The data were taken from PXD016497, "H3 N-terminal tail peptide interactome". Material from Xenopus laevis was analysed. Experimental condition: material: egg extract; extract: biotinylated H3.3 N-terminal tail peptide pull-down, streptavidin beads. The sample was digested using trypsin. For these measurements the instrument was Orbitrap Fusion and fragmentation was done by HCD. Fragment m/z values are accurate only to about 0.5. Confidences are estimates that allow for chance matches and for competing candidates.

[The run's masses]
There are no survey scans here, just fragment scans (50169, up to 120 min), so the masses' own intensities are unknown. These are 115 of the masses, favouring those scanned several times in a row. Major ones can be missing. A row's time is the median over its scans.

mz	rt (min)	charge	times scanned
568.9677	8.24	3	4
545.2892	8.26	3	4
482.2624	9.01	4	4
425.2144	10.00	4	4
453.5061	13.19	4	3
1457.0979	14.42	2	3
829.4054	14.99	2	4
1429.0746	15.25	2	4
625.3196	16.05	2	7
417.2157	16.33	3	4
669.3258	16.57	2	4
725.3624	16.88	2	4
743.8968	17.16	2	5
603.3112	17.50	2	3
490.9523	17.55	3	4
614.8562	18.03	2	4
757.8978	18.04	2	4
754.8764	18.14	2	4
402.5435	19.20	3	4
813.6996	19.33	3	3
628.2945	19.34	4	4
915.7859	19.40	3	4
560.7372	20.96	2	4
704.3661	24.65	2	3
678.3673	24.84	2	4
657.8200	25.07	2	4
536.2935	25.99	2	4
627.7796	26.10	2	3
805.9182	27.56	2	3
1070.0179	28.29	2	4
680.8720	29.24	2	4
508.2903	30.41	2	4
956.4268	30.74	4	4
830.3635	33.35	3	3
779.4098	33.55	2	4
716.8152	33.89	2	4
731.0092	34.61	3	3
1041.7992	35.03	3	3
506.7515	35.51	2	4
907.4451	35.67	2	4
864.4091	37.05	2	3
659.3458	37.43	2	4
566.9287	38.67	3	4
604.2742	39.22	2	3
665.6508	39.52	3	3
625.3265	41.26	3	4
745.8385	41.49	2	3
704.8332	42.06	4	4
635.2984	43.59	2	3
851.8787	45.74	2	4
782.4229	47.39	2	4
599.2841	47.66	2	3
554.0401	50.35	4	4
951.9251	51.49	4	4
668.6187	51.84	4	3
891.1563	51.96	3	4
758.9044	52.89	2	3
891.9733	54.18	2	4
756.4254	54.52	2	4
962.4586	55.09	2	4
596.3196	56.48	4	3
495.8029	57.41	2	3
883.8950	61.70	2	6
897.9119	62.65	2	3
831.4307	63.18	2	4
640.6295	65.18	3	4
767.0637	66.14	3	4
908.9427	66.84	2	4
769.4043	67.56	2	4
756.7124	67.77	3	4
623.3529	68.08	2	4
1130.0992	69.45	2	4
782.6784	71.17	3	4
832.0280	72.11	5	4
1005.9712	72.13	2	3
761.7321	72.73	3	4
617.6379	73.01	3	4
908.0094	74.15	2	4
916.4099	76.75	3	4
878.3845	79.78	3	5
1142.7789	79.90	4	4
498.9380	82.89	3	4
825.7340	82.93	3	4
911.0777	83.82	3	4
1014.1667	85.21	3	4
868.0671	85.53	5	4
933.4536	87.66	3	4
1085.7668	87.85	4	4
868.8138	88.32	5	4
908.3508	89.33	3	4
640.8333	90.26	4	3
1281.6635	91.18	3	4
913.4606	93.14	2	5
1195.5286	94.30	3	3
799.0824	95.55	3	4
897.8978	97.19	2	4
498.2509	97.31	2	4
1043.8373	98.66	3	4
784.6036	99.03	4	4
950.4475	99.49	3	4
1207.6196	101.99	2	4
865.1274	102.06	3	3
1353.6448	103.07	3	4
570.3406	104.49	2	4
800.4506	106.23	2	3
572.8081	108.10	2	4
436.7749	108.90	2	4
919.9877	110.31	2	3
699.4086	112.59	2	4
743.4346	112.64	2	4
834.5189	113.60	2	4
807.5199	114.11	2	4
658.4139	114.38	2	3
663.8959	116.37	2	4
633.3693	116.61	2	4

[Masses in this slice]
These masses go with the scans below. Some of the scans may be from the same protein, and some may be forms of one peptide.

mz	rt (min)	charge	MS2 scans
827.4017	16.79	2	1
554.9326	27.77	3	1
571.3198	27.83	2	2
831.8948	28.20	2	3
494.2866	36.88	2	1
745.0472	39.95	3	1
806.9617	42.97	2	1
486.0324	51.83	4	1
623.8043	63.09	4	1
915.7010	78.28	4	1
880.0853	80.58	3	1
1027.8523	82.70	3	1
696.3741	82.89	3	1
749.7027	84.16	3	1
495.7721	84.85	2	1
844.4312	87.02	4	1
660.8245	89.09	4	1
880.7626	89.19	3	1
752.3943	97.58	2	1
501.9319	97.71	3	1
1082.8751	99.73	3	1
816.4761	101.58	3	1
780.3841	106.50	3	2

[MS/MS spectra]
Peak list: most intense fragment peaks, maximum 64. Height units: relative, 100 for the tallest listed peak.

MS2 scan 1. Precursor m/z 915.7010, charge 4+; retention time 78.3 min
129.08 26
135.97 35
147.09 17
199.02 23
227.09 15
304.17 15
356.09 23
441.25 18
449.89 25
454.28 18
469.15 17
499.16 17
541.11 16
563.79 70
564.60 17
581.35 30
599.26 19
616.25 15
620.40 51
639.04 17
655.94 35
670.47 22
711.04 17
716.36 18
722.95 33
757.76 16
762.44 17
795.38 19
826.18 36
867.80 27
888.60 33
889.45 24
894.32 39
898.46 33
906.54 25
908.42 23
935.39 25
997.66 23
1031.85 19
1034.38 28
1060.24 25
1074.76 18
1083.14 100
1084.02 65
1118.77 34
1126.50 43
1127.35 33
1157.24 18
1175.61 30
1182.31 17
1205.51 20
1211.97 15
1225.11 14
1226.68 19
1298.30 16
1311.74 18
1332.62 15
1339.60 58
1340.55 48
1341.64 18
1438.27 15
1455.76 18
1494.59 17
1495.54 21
Interpreted peaks:
- 129.08: a1
- 135.97: immonium Y
- 304.17: y2
- 449.89: b9 2+
- 469.15: b5-H2O
- 499.16: b10 2+
- 563.79: b11 2+
- 599.26: b6-NH3
- 616.25: b6
- 620.40: b12 2+
- 655.94: b13 2+
- 670.47: y11 2+
- 898.46: b9
- 935.39: y7-H2O
- 997.66: b10
- 1034.38: y17 2+
- 1083.14: y18 2+
- 1118.77: y19 2+
- 1126.50: b11
- 1127.35: b11 iso1
- 1339.60: y11
- 1340.55: y11 iso1
- 1494.59: b15
ID: RGTATEPQGVEIALAPEELELDPSAMTQKYEER selected as M+1 (prob. 65%); RGTATEPQGVEIALAPEELELDPSAMTQ(+0.98)KYEER (prob. 10%)
A deamidated peptide is hard to tell from a heavier isotope of the unmodified one.

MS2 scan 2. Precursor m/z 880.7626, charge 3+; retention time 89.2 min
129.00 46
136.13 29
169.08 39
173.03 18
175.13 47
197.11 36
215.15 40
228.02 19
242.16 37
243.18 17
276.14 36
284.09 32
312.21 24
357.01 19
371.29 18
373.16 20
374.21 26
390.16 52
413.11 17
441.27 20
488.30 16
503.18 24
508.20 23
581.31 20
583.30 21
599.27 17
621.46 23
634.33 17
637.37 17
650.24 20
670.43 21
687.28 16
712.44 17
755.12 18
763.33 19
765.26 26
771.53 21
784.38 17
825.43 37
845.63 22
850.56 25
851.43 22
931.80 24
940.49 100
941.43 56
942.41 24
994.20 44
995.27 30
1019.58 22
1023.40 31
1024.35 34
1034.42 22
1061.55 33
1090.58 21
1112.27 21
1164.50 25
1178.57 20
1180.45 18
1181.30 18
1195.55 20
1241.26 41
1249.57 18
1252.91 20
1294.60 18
Interpreted peaks:
- 136.13: immonium Y
- 175.13: y1
- 312.21: y2
- 357.01: b6 2+
- 371.29: a3
- 413.11: b7 2+
- 441.27: y3
- 581.31: b5-H2O
- 599.27: b5
- 621.46: y9 2+
- 687.28: y5
- 712.44: b6
- 825.43: b7
- 940.49: b8
- 941.43: b8 iso1
- 1019.58: b9-H2O
- 1112.27: y8
- 1241.26: y9
ID: ERISLLLDPGSFAEYDM(+15.99)FVEHR (prob. 99%)

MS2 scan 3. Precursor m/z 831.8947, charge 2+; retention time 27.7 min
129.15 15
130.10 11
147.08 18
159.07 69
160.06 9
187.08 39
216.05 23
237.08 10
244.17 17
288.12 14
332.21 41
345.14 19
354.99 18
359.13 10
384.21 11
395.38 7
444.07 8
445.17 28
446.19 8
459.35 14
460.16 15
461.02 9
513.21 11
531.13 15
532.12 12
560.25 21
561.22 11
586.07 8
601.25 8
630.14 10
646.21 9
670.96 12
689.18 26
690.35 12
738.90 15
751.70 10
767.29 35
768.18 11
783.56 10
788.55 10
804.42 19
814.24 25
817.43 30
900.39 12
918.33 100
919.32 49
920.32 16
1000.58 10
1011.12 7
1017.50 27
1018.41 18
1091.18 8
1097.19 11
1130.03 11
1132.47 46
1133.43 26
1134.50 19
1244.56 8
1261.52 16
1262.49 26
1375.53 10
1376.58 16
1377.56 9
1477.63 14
Interpreted peaks:
- 147.08: y1
- 159.07: a2
- 187.08: b2
- 288.12: b3
- 332.21: y4
- 384.21: b4-H2O
- 445.17: y5
- 446.19: y5 iso1
- 460.16: y9 2+
- 513.21: b5-H2O
- 531.13: b5
- 560.25: y6
- 646.21: b6
- 689.18: y7
- 690.35: y7 iso1
- 738.90: y14 2+
- 788.55: y15 2+
- 817.43: y8
- 900.39: y9-H2O
- 918.33: y9
- 919.32: y9 iso1
- 1017.50: y10
- 1018.41: y10 iso1
- 1132.47: y11
- 1133.43: y11 iso1
- 1244.56: y12-NH3
- 1261.52: y12
- 1375.53: y13
ID: SVTNEDVTQEDLGGAK (prob. 99%)

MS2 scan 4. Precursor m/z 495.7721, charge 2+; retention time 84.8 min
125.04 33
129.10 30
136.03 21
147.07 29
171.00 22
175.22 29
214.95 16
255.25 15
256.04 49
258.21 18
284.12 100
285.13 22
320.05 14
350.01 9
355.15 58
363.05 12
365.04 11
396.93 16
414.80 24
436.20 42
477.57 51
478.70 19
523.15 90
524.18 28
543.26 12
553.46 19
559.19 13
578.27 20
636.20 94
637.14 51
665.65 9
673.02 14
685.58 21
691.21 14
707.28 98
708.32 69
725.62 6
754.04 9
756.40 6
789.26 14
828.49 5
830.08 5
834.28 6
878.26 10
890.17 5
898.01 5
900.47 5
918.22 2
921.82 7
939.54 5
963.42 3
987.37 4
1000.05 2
Interpreted peaks:
- 171.00: b2
- 175.22: y1
- 256.04: a3
- 284.12: b3
- 355.15: b4
- 436.20: y4
- 523.15: y5
- 524.18: y5 iso1
- 636.20: y6
- 637.14: y6 iso1
- 707.28: y7
ID: (+42.01)-AGLALSGFGR (prob. 99%)

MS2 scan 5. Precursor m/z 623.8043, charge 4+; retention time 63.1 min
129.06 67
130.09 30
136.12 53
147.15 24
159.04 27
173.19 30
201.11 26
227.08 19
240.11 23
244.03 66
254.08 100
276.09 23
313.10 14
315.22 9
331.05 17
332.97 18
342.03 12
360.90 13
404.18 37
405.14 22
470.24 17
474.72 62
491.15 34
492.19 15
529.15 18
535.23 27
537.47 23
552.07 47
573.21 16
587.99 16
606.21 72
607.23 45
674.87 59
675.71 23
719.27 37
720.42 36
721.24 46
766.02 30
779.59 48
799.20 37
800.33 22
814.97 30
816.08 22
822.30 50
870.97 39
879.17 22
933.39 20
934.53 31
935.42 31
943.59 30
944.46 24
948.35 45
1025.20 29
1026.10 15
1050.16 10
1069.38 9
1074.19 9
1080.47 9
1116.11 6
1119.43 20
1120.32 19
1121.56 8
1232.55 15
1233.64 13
Interpreted peaks:
- 129.06: y1-H2O
- 136.12: immonium Y
- 147.15: y1
- 159.04: immonium W
- 173.19: a2
- 201.11: b2
- 276.09: y2
- 404.18: y3
- 491.15: y4
- 492.19: y4 iso1
- 606.21: y5
- 719.27: y6
- 779.59: y13 2+
- 814.97: y14 2+
- 879.17: y15 2+
- 933.39: y8
- 935.42: b8
- 943.59: y16 2+
- 1025.20: y17 2+
- 1119.43: y9
- 1232.55: y10
- 1233.64: y10 iso1
ID: LSDQYEQASTHLWDVLDSKEK (prob. 99%)

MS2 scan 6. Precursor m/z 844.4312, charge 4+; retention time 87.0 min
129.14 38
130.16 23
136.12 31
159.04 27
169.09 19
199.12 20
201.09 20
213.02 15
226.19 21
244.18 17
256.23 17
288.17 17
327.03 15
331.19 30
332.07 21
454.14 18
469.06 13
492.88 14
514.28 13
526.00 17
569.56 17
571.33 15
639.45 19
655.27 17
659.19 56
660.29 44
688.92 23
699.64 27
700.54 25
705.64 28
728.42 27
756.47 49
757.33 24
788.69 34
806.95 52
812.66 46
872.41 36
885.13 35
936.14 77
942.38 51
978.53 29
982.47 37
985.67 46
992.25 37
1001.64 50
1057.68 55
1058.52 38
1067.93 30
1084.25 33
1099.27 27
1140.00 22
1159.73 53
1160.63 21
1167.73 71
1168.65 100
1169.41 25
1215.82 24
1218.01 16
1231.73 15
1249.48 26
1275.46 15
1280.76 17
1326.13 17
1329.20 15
Interpreted peaks:
- 136.12: immonium Y
- 159.04: immonium W
- 199.12: b2-NH3
- 331.19: y2 or b3
- 571.33: b6-NH3
- 659.19: b7
- 705.64: y18 3+
- 728.42: a8
- 756.47: b8
- 757.33: b8 iso1
- 788.69: y7
- 806.95: y14 2+
- 936.14: y16 2+
- 942.38: b9
- 1057.68: y18 2+
- 1067.93: b29 3+
- 1167.73: y20 2+
ID: KSDASVAPWVGYNEEETIQQQILALSADRR (prob. 90%)

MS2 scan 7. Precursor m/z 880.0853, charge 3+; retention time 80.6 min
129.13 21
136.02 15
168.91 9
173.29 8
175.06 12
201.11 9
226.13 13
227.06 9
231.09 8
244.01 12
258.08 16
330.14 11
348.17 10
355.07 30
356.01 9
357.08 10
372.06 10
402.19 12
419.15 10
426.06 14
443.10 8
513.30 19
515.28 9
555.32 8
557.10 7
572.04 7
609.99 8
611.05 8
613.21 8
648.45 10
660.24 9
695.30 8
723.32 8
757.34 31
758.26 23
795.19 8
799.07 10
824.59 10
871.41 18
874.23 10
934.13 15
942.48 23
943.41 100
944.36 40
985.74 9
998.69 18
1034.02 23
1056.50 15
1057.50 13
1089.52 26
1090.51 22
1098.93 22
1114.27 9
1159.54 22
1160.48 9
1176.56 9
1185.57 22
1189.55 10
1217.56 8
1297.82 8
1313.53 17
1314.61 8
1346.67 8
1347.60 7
Interpreted peaks:
- 136.02: immonium Y
- 173.29: y3 2+
- 175.06: y1
- 226.13: b2-H2O
- 244.01: b2
- 355.07: b3-NH3
- 356.01: b3-NH3 iso1
- 372.06: b3
- 426.06: b4-NH3
- 443.10: b4
- 513.30: y5
- 572.04: b5
- 660.24: y6
- 723.32: y13 2+
- 757.34: y7
- 799.07: y21 3+
- 871.41: y8
- 874.23: p-H2O 3+
- 934.13: y16 2+
- 942.48: y9
- 998.69: y17 2+
- 1034.02: y18 2+
- 1089.52: y10
- 1090.51: y10 iso1
- 1098.93: y19 2+
- 1217.56: y11
- 1346.67: y12
- 1347.60: y12 iso1
ID: QN(+0.98)QAEAEEEYVEKFANPFPAAVR (prob. 90%)

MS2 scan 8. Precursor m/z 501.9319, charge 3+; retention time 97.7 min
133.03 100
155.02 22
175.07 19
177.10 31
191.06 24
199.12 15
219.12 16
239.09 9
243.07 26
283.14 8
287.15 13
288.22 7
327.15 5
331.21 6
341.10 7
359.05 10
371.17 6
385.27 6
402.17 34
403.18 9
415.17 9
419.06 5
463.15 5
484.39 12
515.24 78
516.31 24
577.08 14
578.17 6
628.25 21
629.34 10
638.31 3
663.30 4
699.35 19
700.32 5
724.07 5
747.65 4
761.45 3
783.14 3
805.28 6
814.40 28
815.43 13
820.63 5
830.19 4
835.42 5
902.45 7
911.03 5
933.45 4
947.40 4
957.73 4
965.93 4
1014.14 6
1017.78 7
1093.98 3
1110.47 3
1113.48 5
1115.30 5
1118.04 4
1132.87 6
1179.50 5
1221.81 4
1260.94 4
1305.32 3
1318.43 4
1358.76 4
Interpreted peaks:
- 175.07: y1
- 191.06: a2
- 219.12: b2
- 402.17: y3
- 515.24: y4
- 516.31: y4 iso1
- 577.08: b5
- 578.17: b5 iso1
- 628.25: y5
- 629.34: y5 iso1
- 699.35: y6
- 700.32: y6 iso1
- 805.28: b7
- 814.40: y7
- 815.43: y7 iso1
ID: AFENDIDALLNLR (prob. 99%)

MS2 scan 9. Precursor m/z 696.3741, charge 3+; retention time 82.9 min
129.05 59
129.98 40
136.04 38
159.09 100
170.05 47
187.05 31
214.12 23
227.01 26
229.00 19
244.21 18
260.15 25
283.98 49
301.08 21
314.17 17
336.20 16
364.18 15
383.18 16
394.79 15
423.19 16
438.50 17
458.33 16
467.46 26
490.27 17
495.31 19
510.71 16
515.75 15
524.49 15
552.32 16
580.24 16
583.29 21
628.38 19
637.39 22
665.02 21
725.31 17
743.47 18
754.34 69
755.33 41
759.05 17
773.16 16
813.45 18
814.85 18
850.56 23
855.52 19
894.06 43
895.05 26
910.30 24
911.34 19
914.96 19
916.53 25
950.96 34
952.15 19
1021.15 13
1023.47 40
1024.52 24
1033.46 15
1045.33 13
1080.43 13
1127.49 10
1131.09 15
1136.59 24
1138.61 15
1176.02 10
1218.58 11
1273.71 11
Interpreted peaks:
- 129.05: y1-H2O
- 136.04: immonium Y
- 159.09: immonium W
- 260.15: y2
- 301.08: b2
- 423.19: y3
- 580.24: b10-H2O 2+
- 637.39: y11 2+
- 754.34: y6
- 755.33: y6 iso1
- 850.56: y15 2+
- 894.06: y16 2+
- 910.30: y8
- 914.96: b16 2+
- 950.96: y17 2+
- 1023.47: y9
- 1024.52: y9 iso1
- 1136.59: y10
- 1273.71: y11
ID: WNSGQQLHLLGVPFSYLK (prob. 99%)

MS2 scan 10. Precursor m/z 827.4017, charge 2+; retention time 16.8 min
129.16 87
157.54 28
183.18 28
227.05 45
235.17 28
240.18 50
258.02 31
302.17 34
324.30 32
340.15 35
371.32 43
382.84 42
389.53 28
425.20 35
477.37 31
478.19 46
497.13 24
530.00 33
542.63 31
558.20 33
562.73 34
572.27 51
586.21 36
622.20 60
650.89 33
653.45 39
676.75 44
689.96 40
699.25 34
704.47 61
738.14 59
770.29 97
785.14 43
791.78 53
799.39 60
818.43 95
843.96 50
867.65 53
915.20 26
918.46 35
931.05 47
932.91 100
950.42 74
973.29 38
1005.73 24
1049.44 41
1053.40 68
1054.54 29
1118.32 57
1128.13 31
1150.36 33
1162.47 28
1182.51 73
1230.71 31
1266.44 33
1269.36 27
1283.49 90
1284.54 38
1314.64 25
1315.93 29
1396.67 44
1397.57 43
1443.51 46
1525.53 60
Interpreted peaks:
- 258.02: b2
- 371.32: b3
- 425.20: y3
- 653.45: y5
- 818.43: p-H2O 2+
- 1053.40: y9
- 1054.54: y9 iso1
- 1182.51: y10
- 1283.49: y11
- 1284.54: y11 iso1
- 1396.67: y12
- 1397.57: y12 iso1
- 1525.53: y13
ID: KEITEGDEVEVYSR (prob. 99%)

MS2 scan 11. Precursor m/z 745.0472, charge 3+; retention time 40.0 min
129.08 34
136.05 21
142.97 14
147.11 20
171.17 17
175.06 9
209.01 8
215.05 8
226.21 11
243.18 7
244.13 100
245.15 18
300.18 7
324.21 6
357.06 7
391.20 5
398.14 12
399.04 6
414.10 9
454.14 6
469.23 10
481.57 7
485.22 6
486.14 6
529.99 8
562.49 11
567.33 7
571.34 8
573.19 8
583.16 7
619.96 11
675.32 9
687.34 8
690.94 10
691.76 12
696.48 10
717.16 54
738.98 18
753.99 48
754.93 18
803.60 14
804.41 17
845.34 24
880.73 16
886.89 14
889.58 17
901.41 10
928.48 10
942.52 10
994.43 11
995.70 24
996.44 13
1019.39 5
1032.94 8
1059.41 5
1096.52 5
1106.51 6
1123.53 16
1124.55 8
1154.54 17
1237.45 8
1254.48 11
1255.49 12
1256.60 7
Interpreted peaks:
- 129.08: y1-H2O
- 147.11: y1
- 244.13: y2
- 324.21: b3-NH3
- 414.10: y11 3+
- 562.49: b10 2+
- 567.33: b5-NH3
- 687.34: b12-H2O 2+
- 696.48: b12 2+ or b19 3+
- 738.98: p-H2O 3+
- 753.99: b13 2+
- 803.60: b14 2+
- 889.58: b16 2+
- 994.43: b9
- 995.70: b18 2+
- 996.44: y18 2+
- 1106.51: b10-NH3
- 1123.53: b10
- 1124.55: b10 iso1
- 1254.48: b11
ID: QLVSRPDVVEMHDVTAPDPK (prob. 99%)

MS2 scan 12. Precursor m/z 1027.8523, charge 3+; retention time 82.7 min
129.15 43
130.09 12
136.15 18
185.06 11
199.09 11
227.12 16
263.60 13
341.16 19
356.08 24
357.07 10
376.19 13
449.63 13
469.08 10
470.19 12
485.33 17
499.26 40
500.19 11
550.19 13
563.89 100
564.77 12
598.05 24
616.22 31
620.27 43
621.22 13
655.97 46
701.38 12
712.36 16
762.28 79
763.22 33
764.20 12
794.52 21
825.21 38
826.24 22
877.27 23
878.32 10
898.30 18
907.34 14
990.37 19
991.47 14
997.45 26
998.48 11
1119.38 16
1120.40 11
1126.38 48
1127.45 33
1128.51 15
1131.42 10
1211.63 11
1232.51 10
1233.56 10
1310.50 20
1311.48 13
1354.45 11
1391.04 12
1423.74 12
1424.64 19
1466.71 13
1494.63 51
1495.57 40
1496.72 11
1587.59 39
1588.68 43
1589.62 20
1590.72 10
Interpreted peaks:
- 376.19: y3
- 449.63: b9 2+
- 469.08: b5-H2O
- 470.19: b5-NH3
- 499.26: b10 2+
- 563.89: b11 2+
- 616.22: b6
- 620.27: b12 2+
- 655.97: b13 2+
- 712.36: b14 2+
- 762.28: y7
- 763.22: y7 iso1
- 794.52: y14 2+
- 877.27: y8
- 878.32: y8 iso1
- 898.30: b9
- 990.37: y9
- 991.47: y9 iso1
- 997.45: b10
- 998.48: b10 iso1
- 1119.38: y10
- 1120.40: y10 iso1
- 1126.38: b11
- 1127.45: b11 iso1
- 1232.51: y11
- 1310.50: b13
- 1311.48: b13 iso1
- 1423.74: b14
- 1494.63: b15
- 1495.57: b15 iso1
- 1587.59: y14
- 1588.68: y14 iso1
ID: RGTATEPQGVEIALAPEELELDPSAMTQK (prob. 99%)

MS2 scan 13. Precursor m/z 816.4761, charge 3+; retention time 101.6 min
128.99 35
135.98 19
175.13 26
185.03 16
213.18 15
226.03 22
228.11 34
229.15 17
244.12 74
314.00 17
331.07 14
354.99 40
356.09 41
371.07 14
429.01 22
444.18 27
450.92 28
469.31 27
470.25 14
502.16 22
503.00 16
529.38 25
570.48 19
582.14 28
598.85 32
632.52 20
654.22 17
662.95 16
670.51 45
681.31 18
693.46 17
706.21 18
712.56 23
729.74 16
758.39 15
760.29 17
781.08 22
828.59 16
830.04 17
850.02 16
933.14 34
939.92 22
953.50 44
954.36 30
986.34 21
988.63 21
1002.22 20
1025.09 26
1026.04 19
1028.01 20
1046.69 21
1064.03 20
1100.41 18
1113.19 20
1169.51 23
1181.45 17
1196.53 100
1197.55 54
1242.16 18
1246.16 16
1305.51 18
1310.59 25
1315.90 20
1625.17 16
Interpreted peaks:
- 128.99: y1-H2O
- 226.03: y2-H2O
- 228.11: b2
- 244.12: y2
- 356.09: b3
- 582.14: b5 or y5-H2O
- 598.85: y11 2+
- 758.39: y7
- 933.14: y17 2+
- 986.34: y9
- 1046.69: y19 2+
- 1196.53: y11
- 1197.55: y11 iso1
ID: VQQILISDQLIPLIDASLKDPK (prob. 90%)

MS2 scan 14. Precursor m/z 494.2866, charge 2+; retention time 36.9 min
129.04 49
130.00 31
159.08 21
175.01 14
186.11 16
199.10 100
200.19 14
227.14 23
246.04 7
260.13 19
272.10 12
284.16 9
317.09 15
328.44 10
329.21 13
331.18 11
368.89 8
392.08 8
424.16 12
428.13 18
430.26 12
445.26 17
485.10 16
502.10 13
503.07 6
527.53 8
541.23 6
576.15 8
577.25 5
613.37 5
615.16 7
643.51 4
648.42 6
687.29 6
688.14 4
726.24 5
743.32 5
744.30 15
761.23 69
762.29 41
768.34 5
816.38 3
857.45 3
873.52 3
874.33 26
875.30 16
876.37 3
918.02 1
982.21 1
Interpreted peaks:
- 199.10: a2
- 227.14: b2
- 260.13: y2
- 284.16: b3
- 331.18: y3
- 445.26: y4
- 485.10: p-H2O 2+
- 576.15: y5
- 687.29: y6-NH3
- 743.32: y7-H2O
- 744.30: y7-NH3
- 761.23: y7
- 762.29: y7 iso1
- 857.45: y8-NH3
- 874.33: y8
- 875.30: y8 iso1
ID: ILGQMNAKL (prob. 99%)

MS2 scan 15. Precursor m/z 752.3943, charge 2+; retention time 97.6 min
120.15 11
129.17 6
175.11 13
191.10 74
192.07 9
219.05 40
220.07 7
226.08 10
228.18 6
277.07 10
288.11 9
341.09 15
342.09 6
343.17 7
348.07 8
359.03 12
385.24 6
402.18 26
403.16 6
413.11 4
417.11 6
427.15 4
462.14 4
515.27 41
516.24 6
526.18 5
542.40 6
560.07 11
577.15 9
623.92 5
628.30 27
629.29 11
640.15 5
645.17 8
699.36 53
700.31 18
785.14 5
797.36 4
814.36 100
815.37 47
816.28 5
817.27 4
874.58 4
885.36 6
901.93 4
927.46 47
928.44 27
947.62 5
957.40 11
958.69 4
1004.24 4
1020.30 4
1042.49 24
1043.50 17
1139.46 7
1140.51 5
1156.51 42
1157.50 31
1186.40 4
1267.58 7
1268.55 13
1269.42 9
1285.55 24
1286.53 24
The same neutral mass as scan 8, in a different charge state and at about the same time. Recurring here: that scan's b2, b5, y1, y3, y4, y5, y6 and y7.
Interpreted peaks:
- 120.15: immonium F
- 175.11: y1
- 191.10: a2
- 219.05: b2
- 288.11: y2
- 348.07: b3
- 385.24: y3-NH3
- 402.18: y3
- 403.16: y3 iso1
- 462.14: b4
- 515.27: y4
- 516.24: y4 iso1
- 560.07: b5-NH3
- 577.15: b5
- 628.30: y5
- 629.29: y5 iso1
- 699.36: y6
- 700.31: y6 iso1
- 797.36: y7-NH3
- 814.36: y7
- 815.37: y7 iso1
- 927.46: y8
- 928.44: y8 iso1
- 1042.49: y9
- 1043.50: y9 iso1
- 1139.46: y10-NH3
- 1140.51: y10-NH3 iso1
- 1156.51: y10
- 1157.50: y10 iso1
- 1267.58: y11-H2O
- 1268.55: y11-NH3
- 1269.42: y11-NH3 iso1
- 1285.55: y11
- 1286.53: y11 iso1
ID: AFENDIDALLNLR (prob. 99%)

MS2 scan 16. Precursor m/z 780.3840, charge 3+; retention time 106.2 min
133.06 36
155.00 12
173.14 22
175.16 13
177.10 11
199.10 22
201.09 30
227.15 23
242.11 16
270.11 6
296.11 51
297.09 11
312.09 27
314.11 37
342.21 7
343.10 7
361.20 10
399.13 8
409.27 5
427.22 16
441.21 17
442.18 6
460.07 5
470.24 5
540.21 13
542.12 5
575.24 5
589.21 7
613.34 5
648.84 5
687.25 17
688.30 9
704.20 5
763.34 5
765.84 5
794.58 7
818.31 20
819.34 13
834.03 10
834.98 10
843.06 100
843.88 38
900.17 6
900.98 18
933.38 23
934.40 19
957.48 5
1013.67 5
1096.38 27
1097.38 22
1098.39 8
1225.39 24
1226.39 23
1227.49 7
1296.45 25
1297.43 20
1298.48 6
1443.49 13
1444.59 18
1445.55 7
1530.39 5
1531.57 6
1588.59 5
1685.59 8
Compared with scan 2, this peptide measures about 301.14 Da lighter. The peaks in common include scan 2's y1, y2, y3 and y5.
Interpreted peaks:
- 173.14: a2
- 175.16: y1
- 201.09: b2
- 296.11: b3-H2O
- 312.09: y2
- 314.11: b3
- 399.13: a4
- 409.27: b4-H2O
- 427.22: b4
- 441.21: y3
- 442.18: y3 iso1
- 540.21: y4
- 648.84: y10 2+
- 687.25: y5
- 688.30: y5 iso1
- 765.84: y12 2+
- 794.58: y13 2+
- 818.31: y6
- 819.34: y6 iso1
- 834.03: y14-H2O 2+
- 843.06: y14 2+
- 933.38: y7
- 1013.67: y17 2+
- 1096.38: y8
- 1097.38: y8 iso1
- 1225.39: y9
- 1226.39: y9 iso1
- 1296.45: y10
- 1297.43: y10 iso1
- 1443.49: y11
ID: ISLLLDPGSFAEYDMFVEHR (prob. 99%)

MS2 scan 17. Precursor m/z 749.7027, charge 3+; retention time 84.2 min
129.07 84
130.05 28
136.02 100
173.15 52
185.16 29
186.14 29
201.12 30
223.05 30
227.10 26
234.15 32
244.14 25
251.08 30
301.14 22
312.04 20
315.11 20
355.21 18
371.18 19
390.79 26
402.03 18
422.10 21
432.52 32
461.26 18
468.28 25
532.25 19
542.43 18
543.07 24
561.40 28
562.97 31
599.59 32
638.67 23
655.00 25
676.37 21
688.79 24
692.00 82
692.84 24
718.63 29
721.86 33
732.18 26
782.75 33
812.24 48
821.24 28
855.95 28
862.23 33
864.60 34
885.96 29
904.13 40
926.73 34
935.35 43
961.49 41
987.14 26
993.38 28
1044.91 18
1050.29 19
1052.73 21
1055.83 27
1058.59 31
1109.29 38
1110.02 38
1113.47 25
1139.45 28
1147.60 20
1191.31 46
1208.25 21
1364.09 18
Interpreted peaks:
- 129.07: y1-H2O
- 136.02: immonium Y
- 173.15: a2
- 201.12: b2
- 234.15: y2
- 561.40: y5
- 676.37: y6
- 821.24: y14 2+
- 862.23: y7
- 864.60: b7
- 935.35: b8
ID: LSDQYEQASIHLWDVLDSK (prob. 90%)

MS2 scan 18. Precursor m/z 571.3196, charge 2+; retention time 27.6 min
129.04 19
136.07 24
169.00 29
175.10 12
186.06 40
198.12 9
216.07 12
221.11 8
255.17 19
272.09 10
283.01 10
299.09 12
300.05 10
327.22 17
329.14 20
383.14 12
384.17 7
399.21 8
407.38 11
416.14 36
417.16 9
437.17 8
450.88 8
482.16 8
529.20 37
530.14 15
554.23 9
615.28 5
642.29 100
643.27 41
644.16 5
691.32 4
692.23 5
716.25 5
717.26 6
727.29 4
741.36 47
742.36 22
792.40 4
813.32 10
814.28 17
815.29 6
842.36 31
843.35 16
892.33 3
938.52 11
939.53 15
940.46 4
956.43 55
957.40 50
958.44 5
Interpreted peaks:
- 169.00: b2-NH3
- 175.10: y1
- 186.06: b2
- 272.09: y2 or a3
- 283.01: b3-NH3
- 300.05: b3
- 329.14: y3
- 383.14: b4-H2O
- 399.21: y4-NH3
- 416.14: y4
- 417.16: y4 iso1
- 482.16: b5-H2O
- 529.20: y5
- 530.14: y5 iso1
- 642.29: y6
- 643.27: y6 iso1
- 741.36: y7
- 742.36: y7 iso1
- 813.32: b8
- 842.36: y8
- 843.35: y8 iso1
- 938.52: y9-H2O
- 939.53: y9-NH3 or a10
- 956.43: y9
ID: GQNTVLLSGPR (prob. 99%)

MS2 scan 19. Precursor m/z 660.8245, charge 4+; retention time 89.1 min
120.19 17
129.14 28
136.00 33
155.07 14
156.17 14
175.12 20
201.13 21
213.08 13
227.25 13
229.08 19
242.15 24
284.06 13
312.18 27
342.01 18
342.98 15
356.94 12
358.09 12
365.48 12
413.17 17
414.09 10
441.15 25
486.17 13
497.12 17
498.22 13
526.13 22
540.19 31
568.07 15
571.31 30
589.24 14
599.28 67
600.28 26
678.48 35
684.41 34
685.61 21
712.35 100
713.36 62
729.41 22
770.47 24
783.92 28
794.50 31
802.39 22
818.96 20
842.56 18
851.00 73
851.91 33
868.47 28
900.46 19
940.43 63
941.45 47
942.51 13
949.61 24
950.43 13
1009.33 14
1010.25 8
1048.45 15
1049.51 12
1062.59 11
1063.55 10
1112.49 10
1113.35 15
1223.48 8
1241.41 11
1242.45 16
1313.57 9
Same neutral mass as scan 2, at another charge and at about the same time. Recurring here: scan 2's b6 2+, b7 2+, b8, y1, y2, y3, y8 and y9.
Interpreted peaks:
- 136.00: immonium Y
- 175.12: y1
- 312.18: y2
- 356.94: b6 2+
- 413.17: b7 2+
- 441.15: y3
- 486.17: b4
- 540.19: y4
- 571.31: a5
- 599.28: b5
- 600.28: b5 iso1
- 684.41: a6
- 712.35: b6
- 802.39: y13 2+
- 851.00: y14 2+
- 940.43: b8
- 941.45: b8 iso1
- 1112.49: y8
- 1223.48: y9-H2O
- 1241.41: y9
ID: ERISLLLDPGSFAEYDM(+15.99)FVEHR (prob. 99%)

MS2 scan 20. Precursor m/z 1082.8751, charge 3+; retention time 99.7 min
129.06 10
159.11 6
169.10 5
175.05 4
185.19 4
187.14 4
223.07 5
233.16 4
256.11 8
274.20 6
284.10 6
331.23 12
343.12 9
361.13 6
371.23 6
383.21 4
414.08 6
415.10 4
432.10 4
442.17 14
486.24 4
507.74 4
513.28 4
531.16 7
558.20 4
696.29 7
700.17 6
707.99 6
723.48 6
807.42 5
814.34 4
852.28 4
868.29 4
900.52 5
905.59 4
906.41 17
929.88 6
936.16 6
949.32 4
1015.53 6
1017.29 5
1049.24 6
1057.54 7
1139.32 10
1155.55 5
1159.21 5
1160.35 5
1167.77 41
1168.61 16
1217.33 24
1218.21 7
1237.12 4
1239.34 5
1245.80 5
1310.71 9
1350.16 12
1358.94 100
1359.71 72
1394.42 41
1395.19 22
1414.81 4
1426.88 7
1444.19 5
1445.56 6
Compared with scan 6, the neutral mass is about 128.09 Da lighter. Shared peaks include that scan's y16 2+, y18 2+ and y20 2+. Shifted by that mass: that scan's b7 to 531.16 (b6 here), b9 to 814.34 (b8 here).
Interpreted peaks:
- 159.11: immonium W
- 256.11: b3-H2O
- 274.20: b3
- 331.23: y2
- 343.12: b4-H2O
- 361.13: b4
- 442.17: b5-H2O
- 513.28: b6-H2O
- 531.16: b6
- 814.34: b8
- 906.41: y23 3+
- 936.16: y16 2+
- 1057.54: y18 2+
- 1139.32: y19 2+
- 1167.77: y20 2+
- 1217.33: y21 2+
- 1350.16: y23-NH3 2+ or y23-H2O 2+
- 1358.94: y23 2+
- 1394.42: y24 2+
ID: SDASVAPWVGYNEEETIQQQILALSADRR (prob. 99%)

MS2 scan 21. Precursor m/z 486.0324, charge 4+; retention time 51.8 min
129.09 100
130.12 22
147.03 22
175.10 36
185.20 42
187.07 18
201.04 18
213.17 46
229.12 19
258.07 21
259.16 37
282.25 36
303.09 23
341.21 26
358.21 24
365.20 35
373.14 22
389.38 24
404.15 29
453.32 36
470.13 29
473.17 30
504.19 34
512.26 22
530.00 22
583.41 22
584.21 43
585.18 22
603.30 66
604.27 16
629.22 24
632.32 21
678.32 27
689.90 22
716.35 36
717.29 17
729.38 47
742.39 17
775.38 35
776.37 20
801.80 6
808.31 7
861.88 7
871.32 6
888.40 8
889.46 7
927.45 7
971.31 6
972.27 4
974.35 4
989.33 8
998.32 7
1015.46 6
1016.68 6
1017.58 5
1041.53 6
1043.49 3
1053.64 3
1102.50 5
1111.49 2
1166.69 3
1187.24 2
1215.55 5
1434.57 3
Interpreted peaks:
- 129.09: a1
- 175.10: y1
- 229.12: b4 2+
- 282.25: y4 2+
- 303.09: y2
- 341.21: b6 2+
- 453.32: y11 3+
- 584.21: b5 or b10 2+
- 632.32: b11 2+
- 678.32: y5
- 689.90: b12 2+
- 775.38: y6
- 776.37: y6 iso1
- 888.40: y7
- 1016.68: y8
- 1017.58: y8 iso1
- 1053.64: b9
- 1166.69: b10
ID: RGIEKPPFQLPDFIKR (prob. 99%)

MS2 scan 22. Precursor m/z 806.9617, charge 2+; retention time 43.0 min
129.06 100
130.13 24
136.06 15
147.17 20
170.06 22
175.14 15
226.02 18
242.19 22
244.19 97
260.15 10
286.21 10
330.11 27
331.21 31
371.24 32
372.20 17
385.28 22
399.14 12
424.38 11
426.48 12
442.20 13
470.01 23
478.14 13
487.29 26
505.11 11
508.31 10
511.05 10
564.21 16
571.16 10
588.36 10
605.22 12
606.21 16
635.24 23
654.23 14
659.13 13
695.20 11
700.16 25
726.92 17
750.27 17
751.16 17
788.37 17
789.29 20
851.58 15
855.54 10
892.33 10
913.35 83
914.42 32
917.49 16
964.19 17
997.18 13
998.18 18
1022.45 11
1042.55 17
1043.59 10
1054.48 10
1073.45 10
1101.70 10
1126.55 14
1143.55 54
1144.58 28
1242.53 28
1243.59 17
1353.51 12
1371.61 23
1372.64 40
Interpreted peaks:
- 129.06: y1-H2O
- 147.17: y1
- 242.19: b2
- 260.15: y2
- 371.24: b3
- 442.20: a4
- 487.29: y4
- 571.16: b5
- 700.16: b6
- 750.27: y13 2+
- 892.33: b8-H2O
- 913.35: y8
- 914.42: y8 iso1
- 1042.55: y9
- 1043.59: y9 iso1
- 1126.55: b10
- 1143.55: y10
- 1144.58: y10 iso1
- 1242.53: y11
- 1243.59: y11 iso1
- 1353.51: b12
- 1371.61: y12
ID: LKEVTEPLTDVQIK (prob. 99%)

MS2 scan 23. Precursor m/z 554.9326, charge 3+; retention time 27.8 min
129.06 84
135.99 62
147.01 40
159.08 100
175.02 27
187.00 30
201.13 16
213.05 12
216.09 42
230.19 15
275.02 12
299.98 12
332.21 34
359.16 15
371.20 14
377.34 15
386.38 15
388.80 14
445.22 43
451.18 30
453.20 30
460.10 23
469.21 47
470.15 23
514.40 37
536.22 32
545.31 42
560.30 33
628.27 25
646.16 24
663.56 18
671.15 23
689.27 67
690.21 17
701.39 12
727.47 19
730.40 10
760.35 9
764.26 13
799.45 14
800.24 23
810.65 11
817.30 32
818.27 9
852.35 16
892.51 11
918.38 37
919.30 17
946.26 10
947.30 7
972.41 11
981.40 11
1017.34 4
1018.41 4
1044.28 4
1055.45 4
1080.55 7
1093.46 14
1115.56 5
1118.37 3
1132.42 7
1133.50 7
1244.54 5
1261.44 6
Same neutral mass as scan 3, at another charge and at about the same time. Shared peaks include scan 3's y6, y7, y8, y9, y9 2+, y10, y11 and y12.
Interpreted peaks:
- 129.06: y1-H2O
- 147.01: y1
- 159.08: a2
- 187.00: b2
- 201.13: y2-NH3
- 275.02: y3
- 332.21: y4
- 445.22: y5
- 451.18: y9-NH3 2+ or y9-H2O 2+
- 460.10: y9 2+
- 560.30: y6
- 628.27: b6-H2O
- 646.16: b6
- 689.27: y7
- 690.21: y7 iso1
- 817.30: y8
- 818.27: y8 iso1
- 918.38: y9
- 919.30: y9 iso1
- 1017.34: y10
- 1115.56: y11-NH3
- 1132.42: y11
- 1133.50: y11 iso1
- 1244.54: y12-NH3
- 1261.44: y12
ID: SVTNEDVTQEDLGGAK (prob. 99%)

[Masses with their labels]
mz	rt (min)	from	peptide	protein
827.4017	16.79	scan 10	KEITEGDEVEVYSR	fxr1-a (or a close relative)
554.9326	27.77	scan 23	SVTNEDVTQEDLGGAK	pccb.L
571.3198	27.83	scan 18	GQNTVLLSGPR	Large ribosomal subunit protein uL15/eL18 domain-containing protein (A0A974CHT5) (or a close relative)
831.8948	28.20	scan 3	SVTNEDVTQEDLGGAK	pccb.L
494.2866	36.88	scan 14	ILGQMNAKL	hsdl2
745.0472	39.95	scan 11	QLVSRPDVVEMHDVTAPDPK	sf3b2.S
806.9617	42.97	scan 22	LKEVTEPLTDVQIK	sympk
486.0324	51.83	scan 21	RGIEKPPFQLPDFIKR	sf3b2.S
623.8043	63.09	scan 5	LSDQYEQASTHLWDVLDSKEK	caprin1.L
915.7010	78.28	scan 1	RGTATEPQGVEIALAPEELELDPSAMTQKYEER selected as M+1 (uncertain)	sf3b2.S, if the peptide is right
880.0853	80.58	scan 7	QN(+0.98)QAEAEEEYVEKFANPFPAAVR	pccb.L
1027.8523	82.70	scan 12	RGTATEPQGVEIALAPEELELDPSAMTQK	sf3b2.S
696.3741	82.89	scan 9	WNSGQQLHLLGVPFSYLK	chtf18
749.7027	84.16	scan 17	LSDQYEQASIHLWDVLDSK	a variant or close relative of caprin1.L
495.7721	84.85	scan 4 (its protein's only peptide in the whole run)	(+42.01)-AGLALSGFGR	Dimethylargininase (A0A974CZ66) (rests on one peptide)
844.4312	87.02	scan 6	KSDASVAPWVGYNEEETIQQQILALSADRR	syap1.L
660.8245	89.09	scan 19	ERISLLLDPGSFAEYDM(+15.99)FVEHR	pccb.L
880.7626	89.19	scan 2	ERISLLLDPGSFAEYDM(+15.99)FVEHR	pccb.L
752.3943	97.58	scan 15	AFENDIDALLNLR	pccb.L
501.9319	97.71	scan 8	AFENDIDALLNLR	pccb.L
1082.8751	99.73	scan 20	SDASVAPWVGYNEEETIQQQILALSADRR	syap1.L
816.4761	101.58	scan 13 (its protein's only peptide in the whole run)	VQQILISDQLIPLIDASLKDPK	ltn1.L (rests on one peptide)
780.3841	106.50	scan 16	ISLLLDPGSFAEYDMFVEHR	pccb.L

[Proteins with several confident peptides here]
- Scans 2, 3, 7, 8, 15, 16, 19 and 23: 5 peptides of Propionyl-CoA carboxylase beta chain, mitochondrial (pccb.L, Q6P7H8). These scans cover residues 70-91, 235-250, 262-274 and 479-501 of its 541 residues.
- Scans 5 and 17: 2 peptides of Uncharacterized protein LOC100653491 (caprin1.L, B7ZQZ7) or of its close relatives.
- Scans 6 and 20: 2 peptides of Synapse-associated protein 1 (syap1.L, Q6IR97). These scans cover residues 131-160 of its 361 residues.
- Scans 11, 12 and 21: 3 peptides of Splicing factor 3B subunit 2 isoform X1 (sf3b2.S, A0A8J0V556). These scans cover residues 329-348, 377-392 and 677-705 of its 757 residues. Scan 1 may belong here too.